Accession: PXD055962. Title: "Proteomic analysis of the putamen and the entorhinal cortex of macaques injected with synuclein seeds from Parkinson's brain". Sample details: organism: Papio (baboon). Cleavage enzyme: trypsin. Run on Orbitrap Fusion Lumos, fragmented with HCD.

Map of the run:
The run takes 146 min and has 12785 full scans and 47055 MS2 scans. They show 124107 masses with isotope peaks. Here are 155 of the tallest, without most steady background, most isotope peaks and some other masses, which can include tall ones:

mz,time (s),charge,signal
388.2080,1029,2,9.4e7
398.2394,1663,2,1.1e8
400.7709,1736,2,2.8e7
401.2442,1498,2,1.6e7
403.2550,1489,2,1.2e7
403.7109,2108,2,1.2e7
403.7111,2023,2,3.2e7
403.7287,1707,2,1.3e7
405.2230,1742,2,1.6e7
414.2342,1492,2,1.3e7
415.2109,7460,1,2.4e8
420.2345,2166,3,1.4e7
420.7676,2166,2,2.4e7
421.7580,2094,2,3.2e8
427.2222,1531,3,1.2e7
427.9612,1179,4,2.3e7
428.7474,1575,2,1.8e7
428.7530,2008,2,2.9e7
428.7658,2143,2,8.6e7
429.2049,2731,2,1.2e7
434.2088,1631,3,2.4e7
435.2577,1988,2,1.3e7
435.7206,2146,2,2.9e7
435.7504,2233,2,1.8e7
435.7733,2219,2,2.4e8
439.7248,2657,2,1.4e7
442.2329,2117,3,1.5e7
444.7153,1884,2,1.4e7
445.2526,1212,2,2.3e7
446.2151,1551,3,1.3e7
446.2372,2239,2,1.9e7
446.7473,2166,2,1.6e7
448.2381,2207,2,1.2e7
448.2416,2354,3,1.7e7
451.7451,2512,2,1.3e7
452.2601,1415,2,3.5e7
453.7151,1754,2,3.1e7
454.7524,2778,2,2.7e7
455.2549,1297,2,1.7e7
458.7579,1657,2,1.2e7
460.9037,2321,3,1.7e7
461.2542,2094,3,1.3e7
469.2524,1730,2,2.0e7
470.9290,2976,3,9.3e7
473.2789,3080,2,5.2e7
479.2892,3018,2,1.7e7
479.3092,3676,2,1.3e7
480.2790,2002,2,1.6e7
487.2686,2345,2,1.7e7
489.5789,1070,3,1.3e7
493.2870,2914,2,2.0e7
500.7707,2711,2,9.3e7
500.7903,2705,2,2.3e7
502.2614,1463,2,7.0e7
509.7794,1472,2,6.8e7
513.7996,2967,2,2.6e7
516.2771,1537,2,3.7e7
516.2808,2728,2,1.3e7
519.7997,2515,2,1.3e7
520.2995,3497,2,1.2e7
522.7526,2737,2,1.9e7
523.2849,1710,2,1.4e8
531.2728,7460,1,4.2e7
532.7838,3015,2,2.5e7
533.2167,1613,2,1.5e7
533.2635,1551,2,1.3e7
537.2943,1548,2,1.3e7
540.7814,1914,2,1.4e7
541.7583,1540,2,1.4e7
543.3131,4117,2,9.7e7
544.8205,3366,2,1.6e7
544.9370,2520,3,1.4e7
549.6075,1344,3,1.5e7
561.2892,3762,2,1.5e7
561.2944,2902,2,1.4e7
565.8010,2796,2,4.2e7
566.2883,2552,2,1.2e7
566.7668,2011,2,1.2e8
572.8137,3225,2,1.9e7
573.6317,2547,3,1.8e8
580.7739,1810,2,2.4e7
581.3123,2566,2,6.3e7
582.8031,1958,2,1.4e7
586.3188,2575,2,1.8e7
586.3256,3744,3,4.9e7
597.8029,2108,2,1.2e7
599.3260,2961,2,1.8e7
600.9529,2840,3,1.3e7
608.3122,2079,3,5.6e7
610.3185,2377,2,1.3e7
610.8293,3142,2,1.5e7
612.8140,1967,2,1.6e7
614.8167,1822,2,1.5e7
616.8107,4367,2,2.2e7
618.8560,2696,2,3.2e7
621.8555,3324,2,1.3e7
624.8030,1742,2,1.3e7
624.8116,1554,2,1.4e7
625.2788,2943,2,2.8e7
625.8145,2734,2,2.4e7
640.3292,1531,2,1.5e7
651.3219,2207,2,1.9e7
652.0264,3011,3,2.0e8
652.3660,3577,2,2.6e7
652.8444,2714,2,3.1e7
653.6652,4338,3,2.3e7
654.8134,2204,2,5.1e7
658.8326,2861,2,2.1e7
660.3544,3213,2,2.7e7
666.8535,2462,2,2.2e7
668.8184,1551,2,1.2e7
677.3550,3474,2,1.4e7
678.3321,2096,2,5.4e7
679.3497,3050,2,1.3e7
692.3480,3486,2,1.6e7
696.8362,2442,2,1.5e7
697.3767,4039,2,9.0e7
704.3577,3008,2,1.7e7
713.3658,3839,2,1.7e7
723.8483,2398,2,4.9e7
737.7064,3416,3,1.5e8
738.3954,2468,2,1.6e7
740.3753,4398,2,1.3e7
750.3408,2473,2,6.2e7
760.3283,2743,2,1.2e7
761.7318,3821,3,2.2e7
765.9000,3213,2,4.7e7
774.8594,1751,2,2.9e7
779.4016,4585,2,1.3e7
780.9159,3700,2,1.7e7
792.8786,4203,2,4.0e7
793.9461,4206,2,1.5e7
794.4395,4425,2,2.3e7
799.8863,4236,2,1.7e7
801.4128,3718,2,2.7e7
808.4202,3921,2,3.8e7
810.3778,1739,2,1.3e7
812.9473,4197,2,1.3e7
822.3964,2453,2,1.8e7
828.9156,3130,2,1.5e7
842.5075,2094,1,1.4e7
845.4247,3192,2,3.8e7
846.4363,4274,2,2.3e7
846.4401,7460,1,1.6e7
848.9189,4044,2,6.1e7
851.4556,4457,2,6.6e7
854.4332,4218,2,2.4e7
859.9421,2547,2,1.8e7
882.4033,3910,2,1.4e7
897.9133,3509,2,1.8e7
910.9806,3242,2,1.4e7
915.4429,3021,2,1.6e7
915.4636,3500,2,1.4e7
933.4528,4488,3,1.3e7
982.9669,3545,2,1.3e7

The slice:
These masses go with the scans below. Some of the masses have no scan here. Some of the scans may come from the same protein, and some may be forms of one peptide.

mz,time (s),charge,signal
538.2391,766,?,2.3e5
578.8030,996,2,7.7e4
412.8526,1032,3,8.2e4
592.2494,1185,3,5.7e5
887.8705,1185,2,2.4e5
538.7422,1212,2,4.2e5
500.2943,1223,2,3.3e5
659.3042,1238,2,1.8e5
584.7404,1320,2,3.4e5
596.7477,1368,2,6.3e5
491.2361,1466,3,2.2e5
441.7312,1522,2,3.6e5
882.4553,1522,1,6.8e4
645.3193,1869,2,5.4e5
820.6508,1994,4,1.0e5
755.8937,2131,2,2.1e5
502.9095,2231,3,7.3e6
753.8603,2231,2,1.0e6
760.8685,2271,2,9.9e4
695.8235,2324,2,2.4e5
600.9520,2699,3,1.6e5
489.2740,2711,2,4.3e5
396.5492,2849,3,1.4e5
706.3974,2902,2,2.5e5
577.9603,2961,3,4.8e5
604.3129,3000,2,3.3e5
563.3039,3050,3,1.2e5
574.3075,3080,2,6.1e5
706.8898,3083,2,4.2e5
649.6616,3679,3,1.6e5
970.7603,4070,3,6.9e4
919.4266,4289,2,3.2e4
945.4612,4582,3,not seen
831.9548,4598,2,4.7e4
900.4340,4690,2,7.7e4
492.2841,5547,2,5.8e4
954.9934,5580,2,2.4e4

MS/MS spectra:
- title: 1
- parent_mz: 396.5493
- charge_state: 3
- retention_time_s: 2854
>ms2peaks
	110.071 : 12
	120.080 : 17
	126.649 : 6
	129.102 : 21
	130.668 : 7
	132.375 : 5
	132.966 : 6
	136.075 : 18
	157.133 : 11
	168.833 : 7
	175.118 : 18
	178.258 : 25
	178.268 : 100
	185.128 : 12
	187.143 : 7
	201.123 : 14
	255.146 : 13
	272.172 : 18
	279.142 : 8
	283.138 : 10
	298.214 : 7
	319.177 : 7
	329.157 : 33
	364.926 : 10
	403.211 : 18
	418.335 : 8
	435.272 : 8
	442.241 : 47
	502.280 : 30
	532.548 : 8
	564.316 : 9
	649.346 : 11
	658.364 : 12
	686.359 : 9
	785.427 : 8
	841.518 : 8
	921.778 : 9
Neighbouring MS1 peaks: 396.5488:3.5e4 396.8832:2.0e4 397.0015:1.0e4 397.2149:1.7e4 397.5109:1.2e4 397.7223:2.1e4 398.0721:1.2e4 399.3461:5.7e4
Interpretation: RGDLPFVMPR (confident, 99%)
Source protein: Myosin-9 (MYH9, A0A2I3M0W4, Papio anubis)
Fragment assignments: {"immonium F": 120.08, "y1+": 175.12, "y2-NH3+": 255.15, "y2+": 272.17, "b3+": 329.16, "y3+": 403.21, "b4+": 442.24, "y4+": 502.28, "y5+": 649.35, "a6+": 658.36, "b6+": 686.36, "b7+": 785.43}

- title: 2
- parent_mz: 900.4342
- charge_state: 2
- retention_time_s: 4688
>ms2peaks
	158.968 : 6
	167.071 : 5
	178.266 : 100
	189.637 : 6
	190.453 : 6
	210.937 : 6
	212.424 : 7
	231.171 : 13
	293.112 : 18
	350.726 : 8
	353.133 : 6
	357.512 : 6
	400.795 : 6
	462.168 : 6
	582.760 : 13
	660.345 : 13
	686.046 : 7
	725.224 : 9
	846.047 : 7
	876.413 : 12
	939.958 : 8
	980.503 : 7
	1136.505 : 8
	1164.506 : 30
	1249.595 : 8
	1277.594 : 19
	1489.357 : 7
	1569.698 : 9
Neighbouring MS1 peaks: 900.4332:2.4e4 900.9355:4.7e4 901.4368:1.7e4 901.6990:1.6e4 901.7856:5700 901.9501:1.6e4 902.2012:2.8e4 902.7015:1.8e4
Interpretation: DRFQLTDC(cam)QIYEVL (fairly confident, 90%)
Source protein: Dihydropyrimidinase-related protein 2 (DPYSL2, A0A096NZ33, Papio anubis)
Fragment assignments: {"y2+": 231.17, "b9++": 582.76, "b5+": 660.35, "b7+": 876.41, "b9+": 1164.51, "a10+": 1249.60, "b10+": 1277.59, "b12+": 1569.70}

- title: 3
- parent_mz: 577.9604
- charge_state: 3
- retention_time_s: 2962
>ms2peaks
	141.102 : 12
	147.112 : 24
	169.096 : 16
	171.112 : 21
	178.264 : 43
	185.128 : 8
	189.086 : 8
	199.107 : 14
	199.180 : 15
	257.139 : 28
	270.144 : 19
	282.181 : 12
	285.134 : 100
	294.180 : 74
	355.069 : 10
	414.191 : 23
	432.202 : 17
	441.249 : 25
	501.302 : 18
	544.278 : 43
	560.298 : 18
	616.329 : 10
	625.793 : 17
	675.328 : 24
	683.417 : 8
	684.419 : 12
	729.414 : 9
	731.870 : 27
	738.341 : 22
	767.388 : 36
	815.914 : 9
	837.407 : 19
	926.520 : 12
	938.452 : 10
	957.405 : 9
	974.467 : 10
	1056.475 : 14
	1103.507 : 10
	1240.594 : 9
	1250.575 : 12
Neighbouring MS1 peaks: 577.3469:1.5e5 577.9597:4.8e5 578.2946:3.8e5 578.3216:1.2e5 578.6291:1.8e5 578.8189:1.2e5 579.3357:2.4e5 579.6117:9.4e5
Interpretation: TPALVFEHVNNTDFK (confident, 99%)
Source protein: Casein kinase II subunit alpha (A0A096NV36, Papio anubis)
Fragment assignments: {"int. PA-CO": 141.10, "y1+": 147.11, "int. PA": 169.10, "a2+": 171.11, "int. AL": 185.13, "b2+": 199.11, "b3+": 270.14, "int. PAL": 282.18, "y2+": 294.18, "y14+++": 544.28, "y10++": 625.79, "y11++": 675.33, "y12++": 731.87, "y6+": 738.34, "y13++": 767.39, "y14++": 815.91, "y7+": 837.41, "y8+": 974.47, "y9+": 1103.51, "y10+": 1250.58}

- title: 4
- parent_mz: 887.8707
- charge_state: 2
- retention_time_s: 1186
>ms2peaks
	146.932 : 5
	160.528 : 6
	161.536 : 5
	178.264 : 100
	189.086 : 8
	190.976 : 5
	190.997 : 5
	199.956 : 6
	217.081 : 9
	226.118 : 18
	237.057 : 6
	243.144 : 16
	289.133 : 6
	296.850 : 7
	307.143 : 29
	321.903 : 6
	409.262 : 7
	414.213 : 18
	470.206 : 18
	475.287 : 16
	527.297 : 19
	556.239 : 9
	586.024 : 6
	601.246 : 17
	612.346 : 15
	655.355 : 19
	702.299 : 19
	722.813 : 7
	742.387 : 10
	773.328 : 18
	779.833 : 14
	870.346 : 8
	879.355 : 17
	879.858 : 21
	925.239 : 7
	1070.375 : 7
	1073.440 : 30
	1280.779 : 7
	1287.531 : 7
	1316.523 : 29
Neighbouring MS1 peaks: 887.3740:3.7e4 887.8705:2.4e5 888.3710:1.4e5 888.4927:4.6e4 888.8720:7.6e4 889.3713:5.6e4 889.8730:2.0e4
Interpretation: SENKNEGQDATMYC(cam)K (confident, 99%)
Source protein: Neuroplastin (NPTN, A0A096NMN6, Papio anubis)
Fragment assignments: {"a2+": 189.09, "b2+": 217.08, "int. NK": 243.14, "y2-H2O+": 289.13, "y2+": 307.14, "y3+": 470.21, "b5-NH3+": 556.24, "y4+": 601.25, "b6+": 702.30, "y12++": 722.81, "y6+": 773.33, "y13++": 779.83, "parent-NH3++": 879.36, "parent-NH3++ isotope": 879.86, "b10+": 1073.44, "b12-H2O+": 1287.53, "y11+": 1316.52}

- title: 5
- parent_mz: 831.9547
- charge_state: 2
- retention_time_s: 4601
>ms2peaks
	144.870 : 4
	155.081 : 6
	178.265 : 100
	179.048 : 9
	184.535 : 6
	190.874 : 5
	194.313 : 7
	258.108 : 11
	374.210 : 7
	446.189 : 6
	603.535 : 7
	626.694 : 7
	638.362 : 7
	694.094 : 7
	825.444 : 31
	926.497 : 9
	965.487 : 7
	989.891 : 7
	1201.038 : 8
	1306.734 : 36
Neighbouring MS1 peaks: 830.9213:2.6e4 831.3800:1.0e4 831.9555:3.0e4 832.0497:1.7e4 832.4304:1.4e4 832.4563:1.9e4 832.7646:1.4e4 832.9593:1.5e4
Interpretation: EAGVPGLLTPLPDLDR (fairly confident, 90%)
Source protein: 2-(3-amino-3-carboxypropyl)histidine synthase subunit 2 (DPH2, A0A096NQ66, Papio anubis)
Fragment assignments: {"b3+": 258.11, "y7+": 825.44, "y8+": 926.50, "y12+": 1306.73}

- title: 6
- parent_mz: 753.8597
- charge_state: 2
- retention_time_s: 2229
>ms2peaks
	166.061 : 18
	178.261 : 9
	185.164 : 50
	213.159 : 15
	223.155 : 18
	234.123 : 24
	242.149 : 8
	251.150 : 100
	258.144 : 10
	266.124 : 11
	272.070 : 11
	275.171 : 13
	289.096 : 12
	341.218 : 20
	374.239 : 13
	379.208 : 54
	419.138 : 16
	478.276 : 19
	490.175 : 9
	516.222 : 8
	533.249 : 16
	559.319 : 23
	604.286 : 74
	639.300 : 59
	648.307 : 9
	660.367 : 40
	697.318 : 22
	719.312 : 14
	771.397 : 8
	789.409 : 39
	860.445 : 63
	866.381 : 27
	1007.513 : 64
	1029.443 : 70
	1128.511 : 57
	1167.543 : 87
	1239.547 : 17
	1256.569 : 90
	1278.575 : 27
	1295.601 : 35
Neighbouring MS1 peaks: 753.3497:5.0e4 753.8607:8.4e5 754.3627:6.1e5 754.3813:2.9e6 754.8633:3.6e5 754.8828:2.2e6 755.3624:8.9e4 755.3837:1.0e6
Interpretation: LHQVYFDAPTC(cam)R (confident, 99%)
Source protein: Synaptophysin (SYP, A0A096MN00, Papio anubis)
Fragment assignments: {"a2+": 223.16, "b2+": 251.15, "int. HQ": 266.12, "b3+": 379.21, "b4+": 478.28, "y4-NH3+": 516.22, "y4+": 533.25, "y5+": 604.29, "y11++": 697.32, "y6+": 719.31, "y7+": 866.38, "y8+": 1029.44, "y9+": 1128.51, "y10-NH3+": 1239.55, "y10+": 1256.57}

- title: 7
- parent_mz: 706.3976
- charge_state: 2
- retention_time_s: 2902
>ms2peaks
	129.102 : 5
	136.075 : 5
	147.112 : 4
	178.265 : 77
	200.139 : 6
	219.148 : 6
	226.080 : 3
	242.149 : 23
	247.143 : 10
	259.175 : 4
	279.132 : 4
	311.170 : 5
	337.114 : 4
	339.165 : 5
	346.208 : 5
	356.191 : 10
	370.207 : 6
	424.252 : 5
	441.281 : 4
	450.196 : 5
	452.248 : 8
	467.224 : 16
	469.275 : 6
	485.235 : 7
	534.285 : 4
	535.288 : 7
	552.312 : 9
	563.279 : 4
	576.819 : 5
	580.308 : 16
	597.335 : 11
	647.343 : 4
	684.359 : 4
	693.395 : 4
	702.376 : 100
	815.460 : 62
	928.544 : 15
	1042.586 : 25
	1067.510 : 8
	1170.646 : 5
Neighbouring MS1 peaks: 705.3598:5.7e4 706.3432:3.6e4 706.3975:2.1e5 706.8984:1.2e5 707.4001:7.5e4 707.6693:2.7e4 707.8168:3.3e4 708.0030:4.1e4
Interpretation: GALQNIIPASTGAAK (confident, 99%)
Source protein: Glyceraldehyde-3-phosphate dehydrogenase (A0A096NGN6, Papio anubis)
Fragment assignments: {"y1-H2O+": 129.10, "y1+": 147.11, "y2-H2O+": 200.14, "b3+": 242.15, "y4+": 346.21, "int. LQN": 356.19, "b4+": 370.21, "b5-NH3+": 467.22, "int. LQNI": 469.28, "int. PASTGA": 485.24, "y6+": 534.29, "y12-H2O++": 576.82, "b6-NH3+": 580.31, "b6+": 597.34, "y8-H2O+": 684.36, "b7-NH3+": 693.40, "y8+": 702.38, "y9+": 815.46, "y10+": 928.54, "y11+": 1042.59, "y12+": 1170.65}

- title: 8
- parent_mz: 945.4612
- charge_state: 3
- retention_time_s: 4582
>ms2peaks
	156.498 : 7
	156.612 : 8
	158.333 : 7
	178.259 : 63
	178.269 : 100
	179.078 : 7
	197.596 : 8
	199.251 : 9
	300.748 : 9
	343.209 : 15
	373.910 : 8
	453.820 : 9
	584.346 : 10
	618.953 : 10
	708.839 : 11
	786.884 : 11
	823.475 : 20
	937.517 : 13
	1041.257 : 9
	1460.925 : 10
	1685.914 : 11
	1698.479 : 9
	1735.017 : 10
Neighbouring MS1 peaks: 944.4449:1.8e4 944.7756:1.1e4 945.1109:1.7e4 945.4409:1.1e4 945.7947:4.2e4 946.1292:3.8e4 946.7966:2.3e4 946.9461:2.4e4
Interpretation: SVTDYDFAPFLNSSPQQNPAAQIPAR (tentative, 60%)
Source protein: Unconventional myosin-VI (MYO6, A0A2I3N6S0, Papio anubis), if the peptide is right
Fragment assignments: {"y3+": 343.21, "y5+": 584.35, "y8+": 823.48, "y9+": 937.52}

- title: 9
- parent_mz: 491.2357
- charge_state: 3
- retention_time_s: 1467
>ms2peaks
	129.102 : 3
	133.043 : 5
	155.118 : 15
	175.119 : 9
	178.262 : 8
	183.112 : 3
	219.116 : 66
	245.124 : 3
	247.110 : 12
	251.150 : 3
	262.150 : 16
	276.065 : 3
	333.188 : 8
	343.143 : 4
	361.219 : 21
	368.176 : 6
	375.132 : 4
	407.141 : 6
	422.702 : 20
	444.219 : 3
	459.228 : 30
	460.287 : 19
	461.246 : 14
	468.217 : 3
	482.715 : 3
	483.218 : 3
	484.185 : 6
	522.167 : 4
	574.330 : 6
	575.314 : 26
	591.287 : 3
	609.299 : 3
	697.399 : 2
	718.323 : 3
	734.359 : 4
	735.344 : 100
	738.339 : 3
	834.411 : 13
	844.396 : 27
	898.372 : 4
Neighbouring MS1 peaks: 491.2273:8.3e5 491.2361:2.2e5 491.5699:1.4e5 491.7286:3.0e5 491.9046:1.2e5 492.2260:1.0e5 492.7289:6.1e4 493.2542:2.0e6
Interpretation: LHAEGTEC(cam)LQASR (confident, 99%)
Source protein: Acylglycerol kinase, mitochondrial (AGK, A0A096NFB7, Papio anubis)
Fragment assignments: {"immonium C(cam)": 133.04, "y1+": 175.12, "y2-NH3+": 245.12, "b2+": 251.15, "y2+": 262.15, "y3+": 333.19, "y4-NH3+": 444.22, "y4+": 461.25, "y5+": 574.33, "b6-H2O+": 591.29, "b6+": 609.30, "y6+": 734.36, "b7+": 738.34, "b8+": 898.37}
Further peaks fit a co-eluting peptide: M(ox)VC(cam)DVVSR (2+, m/z 491.23): b2+ 247.11, y3+ 361.22, b3+ 407.14, y4+ 460.29, b4+ 522.17, y5+ 575.31, y6+ 735.34, y7+ 834.41

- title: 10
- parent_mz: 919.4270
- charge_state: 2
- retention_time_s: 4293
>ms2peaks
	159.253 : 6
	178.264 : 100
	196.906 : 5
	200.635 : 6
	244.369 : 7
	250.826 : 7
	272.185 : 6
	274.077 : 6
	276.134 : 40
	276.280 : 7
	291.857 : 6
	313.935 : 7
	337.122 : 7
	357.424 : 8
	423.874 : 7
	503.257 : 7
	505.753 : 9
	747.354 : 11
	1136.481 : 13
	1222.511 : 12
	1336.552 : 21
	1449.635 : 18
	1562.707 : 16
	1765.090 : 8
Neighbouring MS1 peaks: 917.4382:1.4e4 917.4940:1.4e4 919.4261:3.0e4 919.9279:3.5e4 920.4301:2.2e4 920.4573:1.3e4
Interpretation: FQILNSSEGDWWEAR (fairly confident, 90%)
Source protein: Tyrosine-protein kinase (FYN, A0A2I3LE84, Papio anubis)
Fragment assignments: {"b2+": 276.13, "y5+": 747.35, "y10+": 1222.51, "y11+": 1336.55, "y12+": 1449.64, "y13+": 1562.71}

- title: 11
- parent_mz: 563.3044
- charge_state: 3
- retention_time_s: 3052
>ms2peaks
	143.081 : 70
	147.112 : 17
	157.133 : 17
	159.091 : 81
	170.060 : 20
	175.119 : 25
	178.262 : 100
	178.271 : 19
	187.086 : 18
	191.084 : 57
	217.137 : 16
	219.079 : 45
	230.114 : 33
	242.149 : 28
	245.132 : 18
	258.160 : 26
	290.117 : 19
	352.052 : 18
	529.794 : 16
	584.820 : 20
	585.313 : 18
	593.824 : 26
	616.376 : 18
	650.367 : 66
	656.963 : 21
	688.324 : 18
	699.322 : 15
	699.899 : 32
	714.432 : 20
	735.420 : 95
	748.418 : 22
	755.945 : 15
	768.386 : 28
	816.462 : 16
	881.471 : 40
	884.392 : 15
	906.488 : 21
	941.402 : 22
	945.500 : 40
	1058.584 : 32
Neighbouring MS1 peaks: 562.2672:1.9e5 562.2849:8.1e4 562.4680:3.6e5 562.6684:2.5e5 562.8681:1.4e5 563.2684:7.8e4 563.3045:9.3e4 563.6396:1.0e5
Interpretation: SMAVLQIEAEKAELR (confident, 99%)
Source protein: NADH dehydrogenase [ubiquinone] 1 beta subcomplex subunit 5, mitochondrial (NDUFB5, A0A096N104, Papio anubis)
Fragment assignments: {"y1+": 175.12, "a2+": 191.08, "b2+": 219.08, "int. LQ": 242.15, "b3+": 290.12, "y9++": 529.79, "y10-H2O++": 584.82, "y10-NH3++": 585.31, "y10++": 593.82, "y5+": 616.38, "y11++": 650.37, "y12++": 699.90, "y13++": 735.42, "y7+": 816.46, "y8+": 945.50, "y9+": 1058.58}

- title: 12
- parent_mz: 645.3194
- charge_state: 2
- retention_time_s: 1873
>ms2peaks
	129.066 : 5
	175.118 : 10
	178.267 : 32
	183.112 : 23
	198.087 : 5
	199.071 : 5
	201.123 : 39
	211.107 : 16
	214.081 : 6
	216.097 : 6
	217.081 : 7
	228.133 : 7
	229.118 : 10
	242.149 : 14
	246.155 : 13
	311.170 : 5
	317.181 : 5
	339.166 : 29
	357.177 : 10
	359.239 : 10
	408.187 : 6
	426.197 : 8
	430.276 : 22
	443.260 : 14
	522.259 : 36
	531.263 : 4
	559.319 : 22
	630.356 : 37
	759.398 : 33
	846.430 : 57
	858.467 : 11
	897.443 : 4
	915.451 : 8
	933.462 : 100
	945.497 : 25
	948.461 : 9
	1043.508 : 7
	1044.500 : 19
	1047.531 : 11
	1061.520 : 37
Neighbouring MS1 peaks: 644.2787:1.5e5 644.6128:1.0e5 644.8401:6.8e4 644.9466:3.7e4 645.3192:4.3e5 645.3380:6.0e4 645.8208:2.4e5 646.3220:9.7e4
Interpretation: EVQSSEAEALAR (confident, 99%)
Source protein: DIRAS family GTPase 2 (DIRAS2, A0A096NE98, Papio anubis)
Fragment assignments: {"y1+": 175.12, "int. QS-H2O": 198.09, "int. SE-H2O": 199.07, "a2+": 201.12, "b2-H2O+": 211.11, "int. QS": 216.10, "int. SE": 217.08, "int. VQ": 228.13, "b2+": 229.12, "y2+": 246.16, "b3-H2O+": 339.17, "b3+": 357.18, "y3+": 359.24, "b4-H2O+": 426.20, "y4+": 430.28, "y10-H2O++": 522.26, "y10++": 531.26, "y5+": 559.32, "y6+": 630.36, "y7+": 759.40, "y8+": 846.43, "y9-H2O+": 915.45, "y9+": 933.46, "y10-H2O+": 1043.51, "y10+": 1061.52}

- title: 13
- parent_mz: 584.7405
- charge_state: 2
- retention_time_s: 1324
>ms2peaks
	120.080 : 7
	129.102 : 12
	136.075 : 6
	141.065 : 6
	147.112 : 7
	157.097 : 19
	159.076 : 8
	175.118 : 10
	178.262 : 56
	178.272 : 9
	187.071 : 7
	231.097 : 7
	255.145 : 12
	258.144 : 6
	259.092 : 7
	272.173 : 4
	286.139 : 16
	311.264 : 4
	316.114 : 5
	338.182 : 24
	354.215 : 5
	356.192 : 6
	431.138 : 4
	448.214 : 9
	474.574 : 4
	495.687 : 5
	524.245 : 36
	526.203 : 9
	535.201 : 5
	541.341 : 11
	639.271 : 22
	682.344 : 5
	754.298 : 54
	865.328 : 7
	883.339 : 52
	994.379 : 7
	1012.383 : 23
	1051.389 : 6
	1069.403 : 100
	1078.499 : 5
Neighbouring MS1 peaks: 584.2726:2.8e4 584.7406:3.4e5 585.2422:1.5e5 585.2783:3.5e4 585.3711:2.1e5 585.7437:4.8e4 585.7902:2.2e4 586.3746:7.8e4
Interpretation: VGEEDDGEYR (confident, 99%)
Source protein: Neural cell adhesion molecule L1 (L1CAM, A9CB47, Papio anubis)
Fragment assignments: {"a2+": 129.10, "immonium Y": 136.08, "b2+": 157.10, "int. GE-CO": 159.08, "y1+": 175.12, "int. GE": 187.07, "int. EE-CO": 231.10, "a3+": 258.14, "int. EE": 259.09, "b3+": 286.14, "int. GEE": 316.11, "y2+": 338.18, "int. GEED": 431.14, "y4+": 524.25, "y9-H2O++": 526.20, "y9++": 535.20, "y5+": 639.27, "y6+": 754.30, "y7-H2O+": 865.33, "y7+": 883.34, "y8+": 1012.38, "y9-H2O+": 1051.39, "y9+": 1069.40}

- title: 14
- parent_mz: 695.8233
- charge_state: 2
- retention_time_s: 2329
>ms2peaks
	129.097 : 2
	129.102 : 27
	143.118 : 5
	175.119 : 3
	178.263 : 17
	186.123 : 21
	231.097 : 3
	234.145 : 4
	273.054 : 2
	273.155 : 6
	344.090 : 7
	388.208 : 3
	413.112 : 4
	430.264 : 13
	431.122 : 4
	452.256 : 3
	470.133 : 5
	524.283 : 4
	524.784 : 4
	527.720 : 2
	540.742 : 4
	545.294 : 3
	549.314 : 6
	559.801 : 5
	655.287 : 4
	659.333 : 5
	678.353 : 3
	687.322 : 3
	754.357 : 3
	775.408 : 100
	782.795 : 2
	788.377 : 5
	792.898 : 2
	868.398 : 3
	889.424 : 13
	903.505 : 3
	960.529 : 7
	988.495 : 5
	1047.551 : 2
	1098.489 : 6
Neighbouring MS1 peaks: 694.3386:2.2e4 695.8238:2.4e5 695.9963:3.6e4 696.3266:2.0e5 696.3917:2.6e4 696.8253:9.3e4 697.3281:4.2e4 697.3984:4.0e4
Interpretation: C(pyrocam)EASGKPEVQFR (leaning, 75%)
Source protein: Neural cell adhesion molecule L1 (L1CAM, A9CB47, Papio anubis), if the peptide is right
Fragment assignments: {"y1+": 175.12, "int. GK": 186.12, "b2+": 273.05, "int. SGK": 273.16, "b3+": 344.09, "y6++": 388.21, "b4-H2O+": 413.11, "b4+": 431.12, "y7++": 452.26, "b5-H2O+": 470.13, "y9++": 524.28, "y9++ isotope": 524.78, "y4+": 549.31, "y10++": 559.80, "y5+": 678.35, "y6+": 775.41, "y7+": 903.51, "y8+": 960.53, "y9+": 1047.55}

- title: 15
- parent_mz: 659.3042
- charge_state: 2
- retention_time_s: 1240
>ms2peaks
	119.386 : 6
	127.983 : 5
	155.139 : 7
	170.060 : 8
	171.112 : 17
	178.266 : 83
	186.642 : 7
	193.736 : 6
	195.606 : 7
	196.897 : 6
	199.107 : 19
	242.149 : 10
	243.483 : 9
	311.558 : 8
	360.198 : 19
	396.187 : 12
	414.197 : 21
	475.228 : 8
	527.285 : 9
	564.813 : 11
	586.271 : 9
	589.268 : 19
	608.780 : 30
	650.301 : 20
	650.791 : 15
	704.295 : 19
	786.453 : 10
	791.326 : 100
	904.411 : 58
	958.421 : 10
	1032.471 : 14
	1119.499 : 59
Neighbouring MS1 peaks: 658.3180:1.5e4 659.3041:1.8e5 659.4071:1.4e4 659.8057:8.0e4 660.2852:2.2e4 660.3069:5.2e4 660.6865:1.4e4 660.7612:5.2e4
Interpretation: TPSQLSDNN(deam)GRQ (confident, 99%)
Source protein: VPS26 retromer complex component B (VPS26B, A0A096N4Y0, Papio anubis)
Fragment assignments: {"a2+": 171.11, "b2+": 199.11, "int. QL": 242.15, "y3+": 360.20, "b4-H2O+": 396.19, "b4+": 414.20, "y4+": 475.23, "b5+": 527.29, "b11++": 586.27, "y5+": 589.27, "y11++": 608.78, "parent-H2O++": 650.30, "parent-NH3++": 650.79, "y6+": 704.30, "y7+": 791.33, "y8+": 904.41, "y9+": 1032.47, "y10+": 1119.50}

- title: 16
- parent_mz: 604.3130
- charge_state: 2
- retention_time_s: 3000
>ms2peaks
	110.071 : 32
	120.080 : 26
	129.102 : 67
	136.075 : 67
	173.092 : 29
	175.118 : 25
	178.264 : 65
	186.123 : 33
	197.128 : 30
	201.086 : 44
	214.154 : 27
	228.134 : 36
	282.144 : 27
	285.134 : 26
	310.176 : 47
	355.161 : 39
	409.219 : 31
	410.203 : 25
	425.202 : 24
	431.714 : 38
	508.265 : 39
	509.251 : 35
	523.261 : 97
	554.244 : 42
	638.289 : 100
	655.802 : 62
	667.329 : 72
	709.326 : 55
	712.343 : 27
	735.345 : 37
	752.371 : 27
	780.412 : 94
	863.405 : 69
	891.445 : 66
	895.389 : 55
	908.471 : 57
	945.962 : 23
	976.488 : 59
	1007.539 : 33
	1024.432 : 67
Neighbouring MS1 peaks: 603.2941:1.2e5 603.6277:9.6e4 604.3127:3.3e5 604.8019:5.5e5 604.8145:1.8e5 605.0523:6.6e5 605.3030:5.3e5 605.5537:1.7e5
Interpretation: EAVQLLEDYK (confident, 99%)
Source protein: RAB11 family interacting protein 5 (RAB11FIP5, A0A2I3MUA2, Papio anubis)
Fragment assignments: {"y1-H2O+": 129.10, "immonium Y": 136.08, "a2+": 173.09, "b2+": 201.09, "b3-H2O+": 282.14, "y2+": 310.18, "b4-H2O+": 410.20, "y3+": 425.20, "y4+": 554.24, "y5+": 667.33, "y6+": 780.41, "y7-NH3+": 891.45, "y7+": 908.47, "y8+": 1007.54}

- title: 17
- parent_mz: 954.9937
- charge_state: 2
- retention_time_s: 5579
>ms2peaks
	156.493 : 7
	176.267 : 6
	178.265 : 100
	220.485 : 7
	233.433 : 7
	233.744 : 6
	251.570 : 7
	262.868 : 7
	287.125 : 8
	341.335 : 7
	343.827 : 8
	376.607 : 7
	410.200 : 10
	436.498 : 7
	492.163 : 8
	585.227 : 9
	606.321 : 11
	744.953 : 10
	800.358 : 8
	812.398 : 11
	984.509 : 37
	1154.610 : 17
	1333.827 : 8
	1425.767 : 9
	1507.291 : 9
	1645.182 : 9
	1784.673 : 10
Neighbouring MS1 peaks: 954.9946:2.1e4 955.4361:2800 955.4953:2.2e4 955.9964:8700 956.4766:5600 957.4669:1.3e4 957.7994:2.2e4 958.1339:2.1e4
Interpretation: (pyro)-QLANITMGLPLSPAADSAR (tentative, 60%)
Source protein: WD repeat-containing protein 7 (WDR7, A0A096MRX1, Papio anubis), if the peptide is right
Fragment assignments: {"b4+": 410.20, "b6-H2O+": 606.32, "b8+": 812.40, "y10+": 984.51, "y12+": 1154.61}

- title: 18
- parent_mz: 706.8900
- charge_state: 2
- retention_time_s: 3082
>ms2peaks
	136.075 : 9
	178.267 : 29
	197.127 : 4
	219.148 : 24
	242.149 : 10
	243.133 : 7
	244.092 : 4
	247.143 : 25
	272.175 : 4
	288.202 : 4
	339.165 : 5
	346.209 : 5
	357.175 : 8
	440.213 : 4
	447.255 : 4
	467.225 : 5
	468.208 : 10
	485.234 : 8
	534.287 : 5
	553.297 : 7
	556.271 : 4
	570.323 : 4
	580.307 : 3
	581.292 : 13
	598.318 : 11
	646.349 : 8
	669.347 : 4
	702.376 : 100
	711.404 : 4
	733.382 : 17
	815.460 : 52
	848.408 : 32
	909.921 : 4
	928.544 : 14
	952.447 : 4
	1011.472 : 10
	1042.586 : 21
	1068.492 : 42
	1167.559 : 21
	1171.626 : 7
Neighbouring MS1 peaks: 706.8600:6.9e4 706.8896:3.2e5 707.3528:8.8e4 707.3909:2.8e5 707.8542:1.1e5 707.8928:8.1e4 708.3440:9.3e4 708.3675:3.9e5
Relative to scan 7, the neutral mass is about 0.98 Da heavier. Recurring here: scan 7's b3+, y4+, y6+, y8+, y9+, y10+ and y11+. Shifted by that mass: that scan's b6+ to 598.32, y12+ to 1171.63.
Interpretation: GALQ(deam)NIIPASTGAAK (confident, 98%)
Source protein: Glyceraldehyde-3-phosphate dehydrogenase (A0A096NGN6, Papio anubis)
Fragment assignments: {"b3+": 242.15, "int. LQ(deam)": 243.13, "int. Q(deam)N": 244.09, "y4+": 346.21, "int. LQ(deam)N": 357.18, "y5+": 447.26, "b5-H2O+": 467.23, "b5-NH3+": 468.21, "b5+": 485.23, "y6+": 534.29, "a6+": 570.32, "b6-H2O+": 580.31, "b6-NH3+": 581.29, "b6+": 598.32, "y8+": 702.38, "b7+": 711.40, "y9+": 815.46, "y10+": 928.54, "y11+": 1042.59, "y12+": 1171.63}

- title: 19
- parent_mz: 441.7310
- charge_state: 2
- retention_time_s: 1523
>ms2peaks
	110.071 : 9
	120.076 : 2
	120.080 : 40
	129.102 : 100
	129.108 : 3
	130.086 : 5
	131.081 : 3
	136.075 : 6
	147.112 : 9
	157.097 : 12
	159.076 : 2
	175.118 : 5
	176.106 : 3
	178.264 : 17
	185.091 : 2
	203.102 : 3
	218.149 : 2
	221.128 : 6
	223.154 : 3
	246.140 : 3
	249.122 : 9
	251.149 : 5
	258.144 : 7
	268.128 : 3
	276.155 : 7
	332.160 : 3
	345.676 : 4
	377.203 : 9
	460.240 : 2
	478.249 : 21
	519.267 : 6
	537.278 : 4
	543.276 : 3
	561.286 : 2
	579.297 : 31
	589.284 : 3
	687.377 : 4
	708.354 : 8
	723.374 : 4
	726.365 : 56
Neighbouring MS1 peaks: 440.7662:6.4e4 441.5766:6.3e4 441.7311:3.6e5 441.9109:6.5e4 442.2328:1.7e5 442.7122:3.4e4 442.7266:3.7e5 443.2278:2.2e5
Interpretation: GVFTTTEK (confident, 99%)
Source protein: Glyceraldehyde-3-phosphate dehydrogenase (A0A096NGN6, Papio anubis)
Fragment assignments: {"immonium F": 120.08, "a2+": 129.10, "y1-NH3+": 130.09, "y1+": 147.11, "b2+": 157.10, "int. TT-H2O": 185.09, "int. TT": 203.10, "int. FT-CO": 221.13, "int. FT": 249.12, "y2-H2O+": 258.14, "y2+": 276.16, "y3+": 377.20, "y4-H2O+": 460.24, "y4+": 478.25, "y5-H2O+": 561.29, "y5+": 579.30, "y6-H2O+": 708.35, "y6+": 726.37}

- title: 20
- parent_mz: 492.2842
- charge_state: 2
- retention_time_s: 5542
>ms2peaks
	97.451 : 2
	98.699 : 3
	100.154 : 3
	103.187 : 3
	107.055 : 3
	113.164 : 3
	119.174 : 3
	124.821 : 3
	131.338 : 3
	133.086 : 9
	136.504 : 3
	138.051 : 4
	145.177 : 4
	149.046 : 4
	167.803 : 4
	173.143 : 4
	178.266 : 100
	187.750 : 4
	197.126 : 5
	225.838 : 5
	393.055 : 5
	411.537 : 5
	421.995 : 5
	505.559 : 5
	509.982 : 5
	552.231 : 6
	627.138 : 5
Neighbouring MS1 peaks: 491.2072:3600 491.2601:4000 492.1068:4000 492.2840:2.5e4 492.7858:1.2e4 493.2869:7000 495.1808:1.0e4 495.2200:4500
Interpretation: unknown

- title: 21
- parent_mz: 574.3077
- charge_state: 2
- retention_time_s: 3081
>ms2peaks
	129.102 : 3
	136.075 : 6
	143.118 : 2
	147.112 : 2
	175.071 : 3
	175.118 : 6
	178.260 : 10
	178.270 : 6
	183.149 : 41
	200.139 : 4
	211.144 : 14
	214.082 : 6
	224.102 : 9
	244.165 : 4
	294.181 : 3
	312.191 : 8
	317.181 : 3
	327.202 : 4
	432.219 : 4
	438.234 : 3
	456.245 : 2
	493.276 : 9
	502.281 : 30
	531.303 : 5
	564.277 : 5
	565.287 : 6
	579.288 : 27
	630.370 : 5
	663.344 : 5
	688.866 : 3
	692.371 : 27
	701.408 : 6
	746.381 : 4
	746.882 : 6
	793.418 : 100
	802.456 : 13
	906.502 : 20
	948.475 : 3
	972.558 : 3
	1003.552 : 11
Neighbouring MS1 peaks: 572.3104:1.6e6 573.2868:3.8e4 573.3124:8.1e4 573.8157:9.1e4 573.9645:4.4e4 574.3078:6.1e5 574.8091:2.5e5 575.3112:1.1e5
Interpretation: (cam)-SPITIFQER (fairly confident, 90%)
Source protein: Glyceraldehyde-3-phosphate dehydrogenase (A0A096NGN6, Papio anubis)
Fragment assignments: {"y1+": 175.12, "int. PI-CO": 183.15, "int. PI": 211.14, "b2-H2O+": 224.10, "int. PIT-H2O": 294.18, "int. PIT": 312.19, "a3+": 327.20, "y3+": 432.22, "b4-H2O+": 438.23, "b4+": 456.25, "y8-H2O++": 493.28, "y8++": 502.28, "y4+": 579.29, "y5+": 692.37, "y6+": 793.42, "y7+": 906.50, "y8+": 1003.55}

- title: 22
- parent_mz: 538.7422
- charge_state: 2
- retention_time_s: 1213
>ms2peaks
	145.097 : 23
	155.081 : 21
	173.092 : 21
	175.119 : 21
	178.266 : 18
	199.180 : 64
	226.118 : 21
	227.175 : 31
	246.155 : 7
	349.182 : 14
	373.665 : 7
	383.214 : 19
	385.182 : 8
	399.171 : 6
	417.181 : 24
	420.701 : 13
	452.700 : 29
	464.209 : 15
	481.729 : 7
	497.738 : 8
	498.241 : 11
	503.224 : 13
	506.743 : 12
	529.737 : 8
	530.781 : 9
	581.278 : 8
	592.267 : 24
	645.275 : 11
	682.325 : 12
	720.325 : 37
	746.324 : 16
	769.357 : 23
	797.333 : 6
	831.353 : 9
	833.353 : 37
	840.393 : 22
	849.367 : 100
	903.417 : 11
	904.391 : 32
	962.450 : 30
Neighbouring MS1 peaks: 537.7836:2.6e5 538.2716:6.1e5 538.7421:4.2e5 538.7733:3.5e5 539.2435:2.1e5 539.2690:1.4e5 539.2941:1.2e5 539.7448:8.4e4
Interpretation: ATASTM(ox)DHAR (confident, 99%)
Source protein: Myelin basic protein (MBP, A0A8I5NVH2, Papio anubis)
Fragment assignments: {"a2+": 145.10, "b2-H2O+": 155.08, "b2+": 173.09, "y1+": 175.12, "b3-H2O+": 226.12, "y2+": 246.16, "y6++": 373.67, "y3+": 383.21, "y7-CH4SO++": 385.18, "y7++": 417.18, "y8-CH4SO++": 420.70, "y8++": 452.70, "y4+": 498.24, "y9++": 503.22, "parent-CH4SO++": 506.74, "parent-H2O++": 529.74, "y5-CH4SO+": 581.28, "y5+": 645.28, "y6-CH4SO+": 682.33, "y6+": 746.32, "y7-CH4SO+": 769.36, "y7+": 833.35, "y8-CH4SO+": 840.39, "y8+": 904.39}

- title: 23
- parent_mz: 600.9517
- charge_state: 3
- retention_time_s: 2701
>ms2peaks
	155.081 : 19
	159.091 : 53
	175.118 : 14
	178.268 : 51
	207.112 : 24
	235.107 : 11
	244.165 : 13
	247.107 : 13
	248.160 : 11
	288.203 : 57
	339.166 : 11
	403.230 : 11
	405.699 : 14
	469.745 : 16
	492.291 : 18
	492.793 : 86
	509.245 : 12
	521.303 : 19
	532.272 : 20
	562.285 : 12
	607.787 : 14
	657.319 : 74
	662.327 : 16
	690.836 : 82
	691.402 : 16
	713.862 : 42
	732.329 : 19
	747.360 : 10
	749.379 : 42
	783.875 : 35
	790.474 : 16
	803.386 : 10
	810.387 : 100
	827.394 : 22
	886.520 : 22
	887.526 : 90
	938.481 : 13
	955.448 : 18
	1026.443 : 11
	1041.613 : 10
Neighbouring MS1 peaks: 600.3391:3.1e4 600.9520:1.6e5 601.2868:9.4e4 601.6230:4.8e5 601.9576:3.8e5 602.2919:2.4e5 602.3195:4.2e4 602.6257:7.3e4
Interpretation: FSWGAEGQKPGFGYGGR (confident, 99%)
Source protein: Myelin basic protein (MBP, A0A8I5NVH2, Papio anubis)
Fragment assignments: {"immonium W": 159.09, "y1+": 175.12, "a2+": 207.11, "b2+": 235.11, "y8++": 405.70, "y9++": 469.75, "y5+": 509.25, "y11++": 562.29, "y13++": 662.33, "y14++": 690.84, "y15++": 783.88, "y8+": 810.39, "y16++": 827.39, "y9+": 938.48}

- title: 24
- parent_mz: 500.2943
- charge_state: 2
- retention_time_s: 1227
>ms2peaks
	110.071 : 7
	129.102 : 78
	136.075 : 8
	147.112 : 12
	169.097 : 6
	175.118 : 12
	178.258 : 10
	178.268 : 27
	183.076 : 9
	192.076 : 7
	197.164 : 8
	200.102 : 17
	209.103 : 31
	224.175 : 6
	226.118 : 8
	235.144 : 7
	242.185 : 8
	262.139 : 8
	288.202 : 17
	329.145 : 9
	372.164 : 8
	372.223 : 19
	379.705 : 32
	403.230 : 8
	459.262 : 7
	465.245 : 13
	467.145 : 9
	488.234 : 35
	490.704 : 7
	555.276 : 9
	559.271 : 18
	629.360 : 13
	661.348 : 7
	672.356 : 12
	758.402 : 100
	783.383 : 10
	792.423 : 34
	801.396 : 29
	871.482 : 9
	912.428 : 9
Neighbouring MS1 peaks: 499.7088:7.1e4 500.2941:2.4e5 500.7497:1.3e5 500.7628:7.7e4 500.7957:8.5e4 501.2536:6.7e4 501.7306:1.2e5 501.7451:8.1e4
Interpretation: KLPATEGVGK (fairly confident, 90%)
Source protein: WD repeat-containing protein 7 (WDR7, A0A096MRX1, Papio anubis)
Fragment assignments: {"y1-H2O+": 129.10, "y1+": 147.11, "b2-H2O+": 224.18, "b2+": 242.19, "y8++": 379.71, "int. PATEGV": 555.28, "y7+": 661.35, "y8+": 758.40, "y9+": 871.48}

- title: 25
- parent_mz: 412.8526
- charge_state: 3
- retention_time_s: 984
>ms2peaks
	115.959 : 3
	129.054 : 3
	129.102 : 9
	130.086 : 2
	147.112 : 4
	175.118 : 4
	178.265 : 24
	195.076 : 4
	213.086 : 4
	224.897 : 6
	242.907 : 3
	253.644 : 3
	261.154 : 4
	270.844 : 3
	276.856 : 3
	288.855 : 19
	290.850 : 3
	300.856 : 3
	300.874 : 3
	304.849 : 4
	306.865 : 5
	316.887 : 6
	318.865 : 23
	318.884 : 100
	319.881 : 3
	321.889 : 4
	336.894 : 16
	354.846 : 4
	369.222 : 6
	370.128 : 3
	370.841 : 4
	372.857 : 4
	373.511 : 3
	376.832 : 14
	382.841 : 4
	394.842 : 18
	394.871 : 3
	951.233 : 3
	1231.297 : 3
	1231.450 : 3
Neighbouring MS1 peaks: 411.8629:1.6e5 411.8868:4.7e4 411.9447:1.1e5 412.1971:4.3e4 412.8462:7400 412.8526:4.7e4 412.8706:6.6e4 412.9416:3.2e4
Interpretation: none found

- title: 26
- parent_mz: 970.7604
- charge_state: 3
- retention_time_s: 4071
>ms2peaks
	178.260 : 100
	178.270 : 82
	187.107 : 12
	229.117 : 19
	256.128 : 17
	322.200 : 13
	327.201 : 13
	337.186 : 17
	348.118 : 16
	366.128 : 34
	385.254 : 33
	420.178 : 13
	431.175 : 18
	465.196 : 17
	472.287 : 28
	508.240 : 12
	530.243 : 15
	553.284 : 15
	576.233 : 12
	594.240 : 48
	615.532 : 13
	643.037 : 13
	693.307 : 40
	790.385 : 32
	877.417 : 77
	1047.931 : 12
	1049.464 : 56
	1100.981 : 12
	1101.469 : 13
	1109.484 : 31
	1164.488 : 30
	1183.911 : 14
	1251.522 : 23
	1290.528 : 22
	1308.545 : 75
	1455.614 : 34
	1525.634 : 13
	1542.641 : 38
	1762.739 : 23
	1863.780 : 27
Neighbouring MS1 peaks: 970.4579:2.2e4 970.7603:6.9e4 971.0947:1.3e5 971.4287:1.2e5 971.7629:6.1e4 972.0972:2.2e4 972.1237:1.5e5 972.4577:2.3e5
Interpretation: YSDVEVPASVTGYSFGSDGDSGTC(cam)SPLR (confident, 99%)
Source protein: Alpha-adducin (ADD1, A0A096NZ36, Papio anubis)
Fragment assignments: {"int. SV": 187.11, "int. VE": 229.12, "int. PAS": 256.13, "b3-H2O+": 348.12, "b3+": 366.13, "y3+": 385.25, "int. SDVE": 431.18, "b4+": 465.20, "y4+": 472.29, "b5-H2O+": 576.23, "b5+": 594.24, "b6+": 693.31, "y7+": 790.39, "y8+": 877.42, "y10+": 1049.46, "y22-NH3++": 1100.98, "y22++": 1109.48, "y11+": 1164.49, "y12+": 1251.52, "y13-H2O+": 1290.53, "y13+": 1308.55, "y14+": 1455.61, "y15+": 1542.64, "y17+": 1762.74, "y18+": 1863.78}

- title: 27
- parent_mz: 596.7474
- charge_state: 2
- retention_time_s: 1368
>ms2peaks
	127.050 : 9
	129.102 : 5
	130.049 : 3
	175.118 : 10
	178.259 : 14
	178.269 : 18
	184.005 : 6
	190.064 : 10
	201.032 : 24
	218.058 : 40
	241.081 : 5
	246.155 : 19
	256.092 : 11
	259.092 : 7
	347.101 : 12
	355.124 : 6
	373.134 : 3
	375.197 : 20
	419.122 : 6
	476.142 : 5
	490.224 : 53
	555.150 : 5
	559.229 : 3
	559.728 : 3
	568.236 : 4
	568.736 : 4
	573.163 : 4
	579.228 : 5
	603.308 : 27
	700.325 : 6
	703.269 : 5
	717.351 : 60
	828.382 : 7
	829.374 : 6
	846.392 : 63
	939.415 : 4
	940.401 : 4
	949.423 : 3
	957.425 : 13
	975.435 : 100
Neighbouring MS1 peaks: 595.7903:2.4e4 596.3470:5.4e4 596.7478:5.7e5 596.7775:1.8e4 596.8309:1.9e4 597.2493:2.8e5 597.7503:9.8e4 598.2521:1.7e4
Interpretation: GC(cam)EENLDEAR (confident, 99%)
Source protein: Alpha-adducin (ADD1, A0A096NZ36, Papio anubis)
Fragment assignments: {"y1+": 175.12, "a2+": 190.06, "b2+": 218.06, "int. EE-H2O": 241.08, "y2+": 246.16, "int. EE": 259.09, "b3+": 347.10, "int. EEN-H2O": 355.12, "int. EEN": 373.13, "y3+": 375.20, "int. C(cam)EE": 419.12, "b4+": 476.14, "y4+": 490.22, "y9-H2O++": 559.23, "y9-NH3++": 559.73, "y9++": 568.24, "y9++ isotope": 568.74, "b5-NH3+": 573.16, "y5+": 603.31, "y6-NH3+": 700.33, "b6+": 703.27, "y6+": 717.35, "y7-H2O+": 828.38, "y7+": 846.39, "y8-H2O+": 957.43, "y8+": 975.44}

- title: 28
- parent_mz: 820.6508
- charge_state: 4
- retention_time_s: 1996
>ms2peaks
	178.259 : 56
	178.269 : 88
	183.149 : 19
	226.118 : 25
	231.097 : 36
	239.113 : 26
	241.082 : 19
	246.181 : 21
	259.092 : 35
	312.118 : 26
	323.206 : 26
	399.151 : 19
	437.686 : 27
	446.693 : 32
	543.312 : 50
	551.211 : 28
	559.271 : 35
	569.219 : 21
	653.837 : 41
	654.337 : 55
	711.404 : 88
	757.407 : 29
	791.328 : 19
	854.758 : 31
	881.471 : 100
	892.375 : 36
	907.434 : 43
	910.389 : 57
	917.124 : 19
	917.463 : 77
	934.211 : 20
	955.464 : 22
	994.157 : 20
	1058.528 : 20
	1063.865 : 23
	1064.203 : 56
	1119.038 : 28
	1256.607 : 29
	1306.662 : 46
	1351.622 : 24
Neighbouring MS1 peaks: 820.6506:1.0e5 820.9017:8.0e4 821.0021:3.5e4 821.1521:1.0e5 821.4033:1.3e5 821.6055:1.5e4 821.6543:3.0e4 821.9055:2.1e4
Interpretation: EEASTSLPTKPTQGASSATEPQEAPPKPAEDK (tentative, 60%)
Source protein: CLPTM1 regulator of GABA type A receptor forward trafficking (CLPTM1, A0A2I3N0V0, Papio anubis), if the peptide is right
Fragment assignments: {"a2+": 231.10, "b2-H2O+": 241.08, "b2+": 259.09, "b3-H2O+": 312.12, "int. PPK": 323.21, "b4-H2O+": 399.15, "y5+": 559.27, "y12++": 653.84, "y12++ isotope": 654.34, "y25+++": 854.76, "y8+": 881.47, "y19++": 955.46, "y12+": 1306.66}

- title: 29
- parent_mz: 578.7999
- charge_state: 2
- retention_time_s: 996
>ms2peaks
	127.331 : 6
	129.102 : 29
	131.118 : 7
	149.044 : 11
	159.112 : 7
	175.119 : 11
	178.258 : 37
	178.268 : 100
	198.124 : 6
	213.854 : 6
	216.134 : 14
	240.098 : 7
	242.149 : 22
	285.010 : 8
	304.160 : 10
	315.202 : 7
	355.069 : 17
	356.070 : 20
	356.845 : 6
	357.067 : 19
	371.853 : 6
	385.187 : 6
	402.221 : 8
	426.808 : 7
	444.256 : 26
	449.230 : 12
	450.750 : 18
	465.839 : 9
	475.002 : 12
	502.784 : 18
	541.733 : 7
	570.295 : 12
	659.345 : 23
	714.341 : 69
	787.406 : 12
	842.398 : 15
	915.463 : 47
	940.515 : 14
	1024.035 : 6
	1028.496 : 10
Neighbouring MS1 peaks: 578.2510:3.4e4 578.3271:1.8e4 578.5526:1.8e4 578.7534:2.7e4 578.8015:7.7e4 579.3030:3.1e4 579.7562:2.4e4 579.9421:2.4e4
Interpretation: KSVQPPSEER (confident, 99%)
Source protein: Septin 9 (SEPTIN9, A0A2I3M0P8, Papio anubis)
Fragment assignments: {"y1+": 175.12, "b2-H2O+": 198.12, "b2+": 216.13, "y2+": 304.16, "b3+": 315.20, "y6+": 714.34, "y7+": 842.40, "y9+": 1028.50}

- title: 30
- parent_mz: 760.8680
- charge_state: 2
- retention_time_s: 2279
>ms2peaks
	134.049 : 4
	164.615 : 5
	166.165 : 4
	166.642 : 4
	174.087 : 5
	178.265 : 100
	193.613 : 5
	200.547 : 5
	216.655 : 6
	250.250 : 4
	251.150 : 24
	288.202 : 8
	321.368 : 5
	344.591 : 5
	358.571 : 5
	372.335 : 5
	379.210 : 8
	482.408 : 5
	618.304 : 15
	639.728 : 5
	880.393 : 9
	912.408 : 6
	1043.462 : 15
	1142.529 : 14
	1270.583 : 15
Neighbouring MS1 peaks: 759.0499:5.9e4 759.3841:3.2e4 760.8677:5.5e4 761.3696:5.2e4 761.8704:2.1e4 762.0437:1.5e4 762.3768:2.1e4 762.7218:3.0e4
Interpretation: LHQVYFDAPTC(cam)R(me) (doubtful, 30%); LHQVYFD(me)APTC(cam)R (doubtful, 5%)
The fragments leave the site open.
Source protein: Synaptophysin (SYP, A0A096MN00, Papio anubis), if the peptide is right
Fragment assignments, assuming the first: {"b2+": 251.15, "b3+": 379.21, "y5+": 618.30, "y7+": 880.39, "y8+": 1043.46, "y9+": 1142.53, "y10+": 1270.58}

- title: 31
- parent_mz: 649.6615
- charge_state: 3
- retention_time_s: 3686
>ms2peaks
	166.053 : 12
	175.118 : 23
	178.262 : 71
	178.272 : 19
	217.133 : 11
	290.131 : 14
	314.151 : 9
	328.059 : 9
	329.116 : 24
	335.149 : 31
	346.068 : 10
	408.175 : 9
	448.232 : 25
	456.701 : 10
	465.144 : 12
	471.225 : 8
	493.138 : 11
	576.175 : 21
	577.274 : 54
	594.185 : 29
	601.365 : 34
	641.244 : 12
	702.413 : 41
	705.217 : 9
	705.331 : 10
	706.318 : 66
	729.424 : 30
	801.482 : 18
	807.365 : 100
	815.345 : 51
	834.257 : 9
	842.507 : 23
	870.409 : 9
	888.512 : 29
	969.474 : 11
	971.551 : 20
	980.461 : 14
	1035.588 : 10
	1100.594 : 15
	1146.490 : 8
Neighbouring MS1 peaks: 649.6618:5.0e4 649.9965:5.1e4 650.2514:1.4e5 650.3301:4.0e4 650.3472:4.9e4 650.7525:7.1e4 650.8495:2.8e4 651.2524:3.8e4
Interpretation: RPSANC(cam)D(me)PFSVTEALIR (doubtful, 20%); R(me)PSANC(cam)DPFSVTEALIR (doubtful, 15%)
The fragments leave the site open.
Source protein: Glutamine synthetase (GLUL, A0A096NYR4, Papio anubis), if the peptide is right
Fragment assignments, assuming the first: {"y1+": 175.12, "b7++": 408.18, "b8++": 456.70, "y5+": 601.37, "y6+": 702.41, "y7+": 801.48, "b7+": 815.35, "y8+": 888.51, "y9+": 1035.59, "b10+": 1146.49}

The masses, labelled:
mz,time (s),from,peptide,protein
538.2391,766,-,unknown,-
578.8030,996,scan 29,KSVQPPSEER,SEPTIN9
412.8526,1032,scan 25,unknown,-
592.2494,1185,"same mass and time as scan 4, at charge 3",SENKNEGQDATMYC(cam)K,NPTN
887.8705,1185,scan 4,SENKNEGQDATMYC(cam)K,NPTN
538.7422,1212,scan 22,ATASTM(ox)DHAR,MBP
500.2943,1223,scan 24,KLPATEGVGK,WDR7
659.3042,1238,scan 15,TPSQLSDNN(deam)GRQ,VPS26B
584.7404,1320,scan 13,VGEEDDGEYR,L1CAM
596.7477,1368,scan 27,GC(cam)EENLDEAR,ADD1
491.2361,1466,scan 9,LHAEGTEC(cam)LQASR,AGK
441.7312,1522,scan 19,GVFTTTEK,Glyceraldehyde-3-phosphate dehydrogenase (A0A096NGN6)
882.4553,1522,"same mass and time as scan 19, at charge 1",GVFTTTEK,Glyceraldehyde-3-phosphate dehydrogenase (A0A096NGN6)
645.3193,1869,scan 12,EVQSSEAEALAR,DIRAS2
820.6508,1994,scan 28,EEASTSLPTKPTQGASSATEPQEAPPKPAEDK (uncertain),"CLPTM1, if the peptide is right"
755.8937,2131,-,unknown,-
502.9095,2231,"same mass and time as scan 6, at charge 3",LHQVYFDAPTC(cam)R,SYP
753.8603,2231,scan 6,LHQVYFDAPTC(cam)R,SYP
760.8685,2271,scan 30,LHQVYFDAPTC(cam)R(me) (only a guess),"SYP, if the peptide is right"
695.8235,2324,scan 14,C(pyrocam)EASGKPEVQFR (uncertain),"L1CAM, if the peptide is right"
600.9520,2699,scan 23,FSWGAEGQKPGFGYGGR,MBP
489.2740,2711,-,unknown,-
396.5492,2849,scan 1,RGDLPFVMPR,MYH9
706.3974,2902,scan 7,GALQNIIPASTGAAK,Glyceraldehyde-3-phosphate dehydrogenase (A0A096NGN6)
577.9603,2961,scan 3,TPALVFEHVNNTDFK,Casein kinase II subunit alpha (A0A096NV36)
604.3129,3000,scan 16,EAVQLLEDYK,RAB11FIP5
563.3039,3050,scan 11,SMAVLQIEAEKAELR,NDUFB5
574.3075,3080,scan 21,(cam)-SPITIFQER,Glyceraldehyde-3-phosphate dehydrogenase (A0A096NGN6)
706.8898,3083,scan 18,GALQ(deam)NIIPASTGAAK,Glyceraldehyde-3-phosphate dehydrogenase (A0A096NGN6)
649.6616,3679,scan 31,RPSANC(cam)D(me)PFSVTEALIR (only a guess),"GLUL, if the peptide is right"
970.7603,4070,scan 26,YSDVEVPASVTGYSFGSDGDSGTC(cam)SPLR,ADD1
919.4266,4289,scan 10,FQILNSSEGDWWEAR,FYN
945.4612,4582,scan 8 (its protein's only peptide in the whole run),SVTDYDFAPFLNSSPQQNPAAQIPAR (uncertain),"MYO6, if the peptide is right (rests on one peptide)"
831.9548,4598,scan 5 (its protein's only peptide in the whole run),EAGVPGLLTPLPDLDR,DPH2 (rests on one peptide)
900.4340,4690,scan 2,DRFQLTDC(cam)QIYEVL,DPYSL2
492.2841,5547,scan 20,unknown,-
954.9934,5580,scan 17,(pyro)-QLANITMGLPLSPAADSAR (uncertain),"WDR7, if the peptide is right"

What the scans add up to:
- Scans 7, 18, 19 and 21: 3 peptides of Glyceraldehyde-3-phosphate dehydrogenase (A0A096NGN6, Papio anubis). These scans cover residues 72-80, 100-107 and 201-215 of its 335 residues.
- Scans 22 and 23: 2 peptides of Myelin basic protein (MBP, A0A8I5NVH2, Papio anubis). These scans cover residues 163-172 and 287-303 of its 343 residues.
- Scans 26 and 27: 2 peptides of Alpha-adducin (ADD1, A0A096NZ36, Papio anubis). These scans cover residues 407-434 and 616-625 of its 768 residues.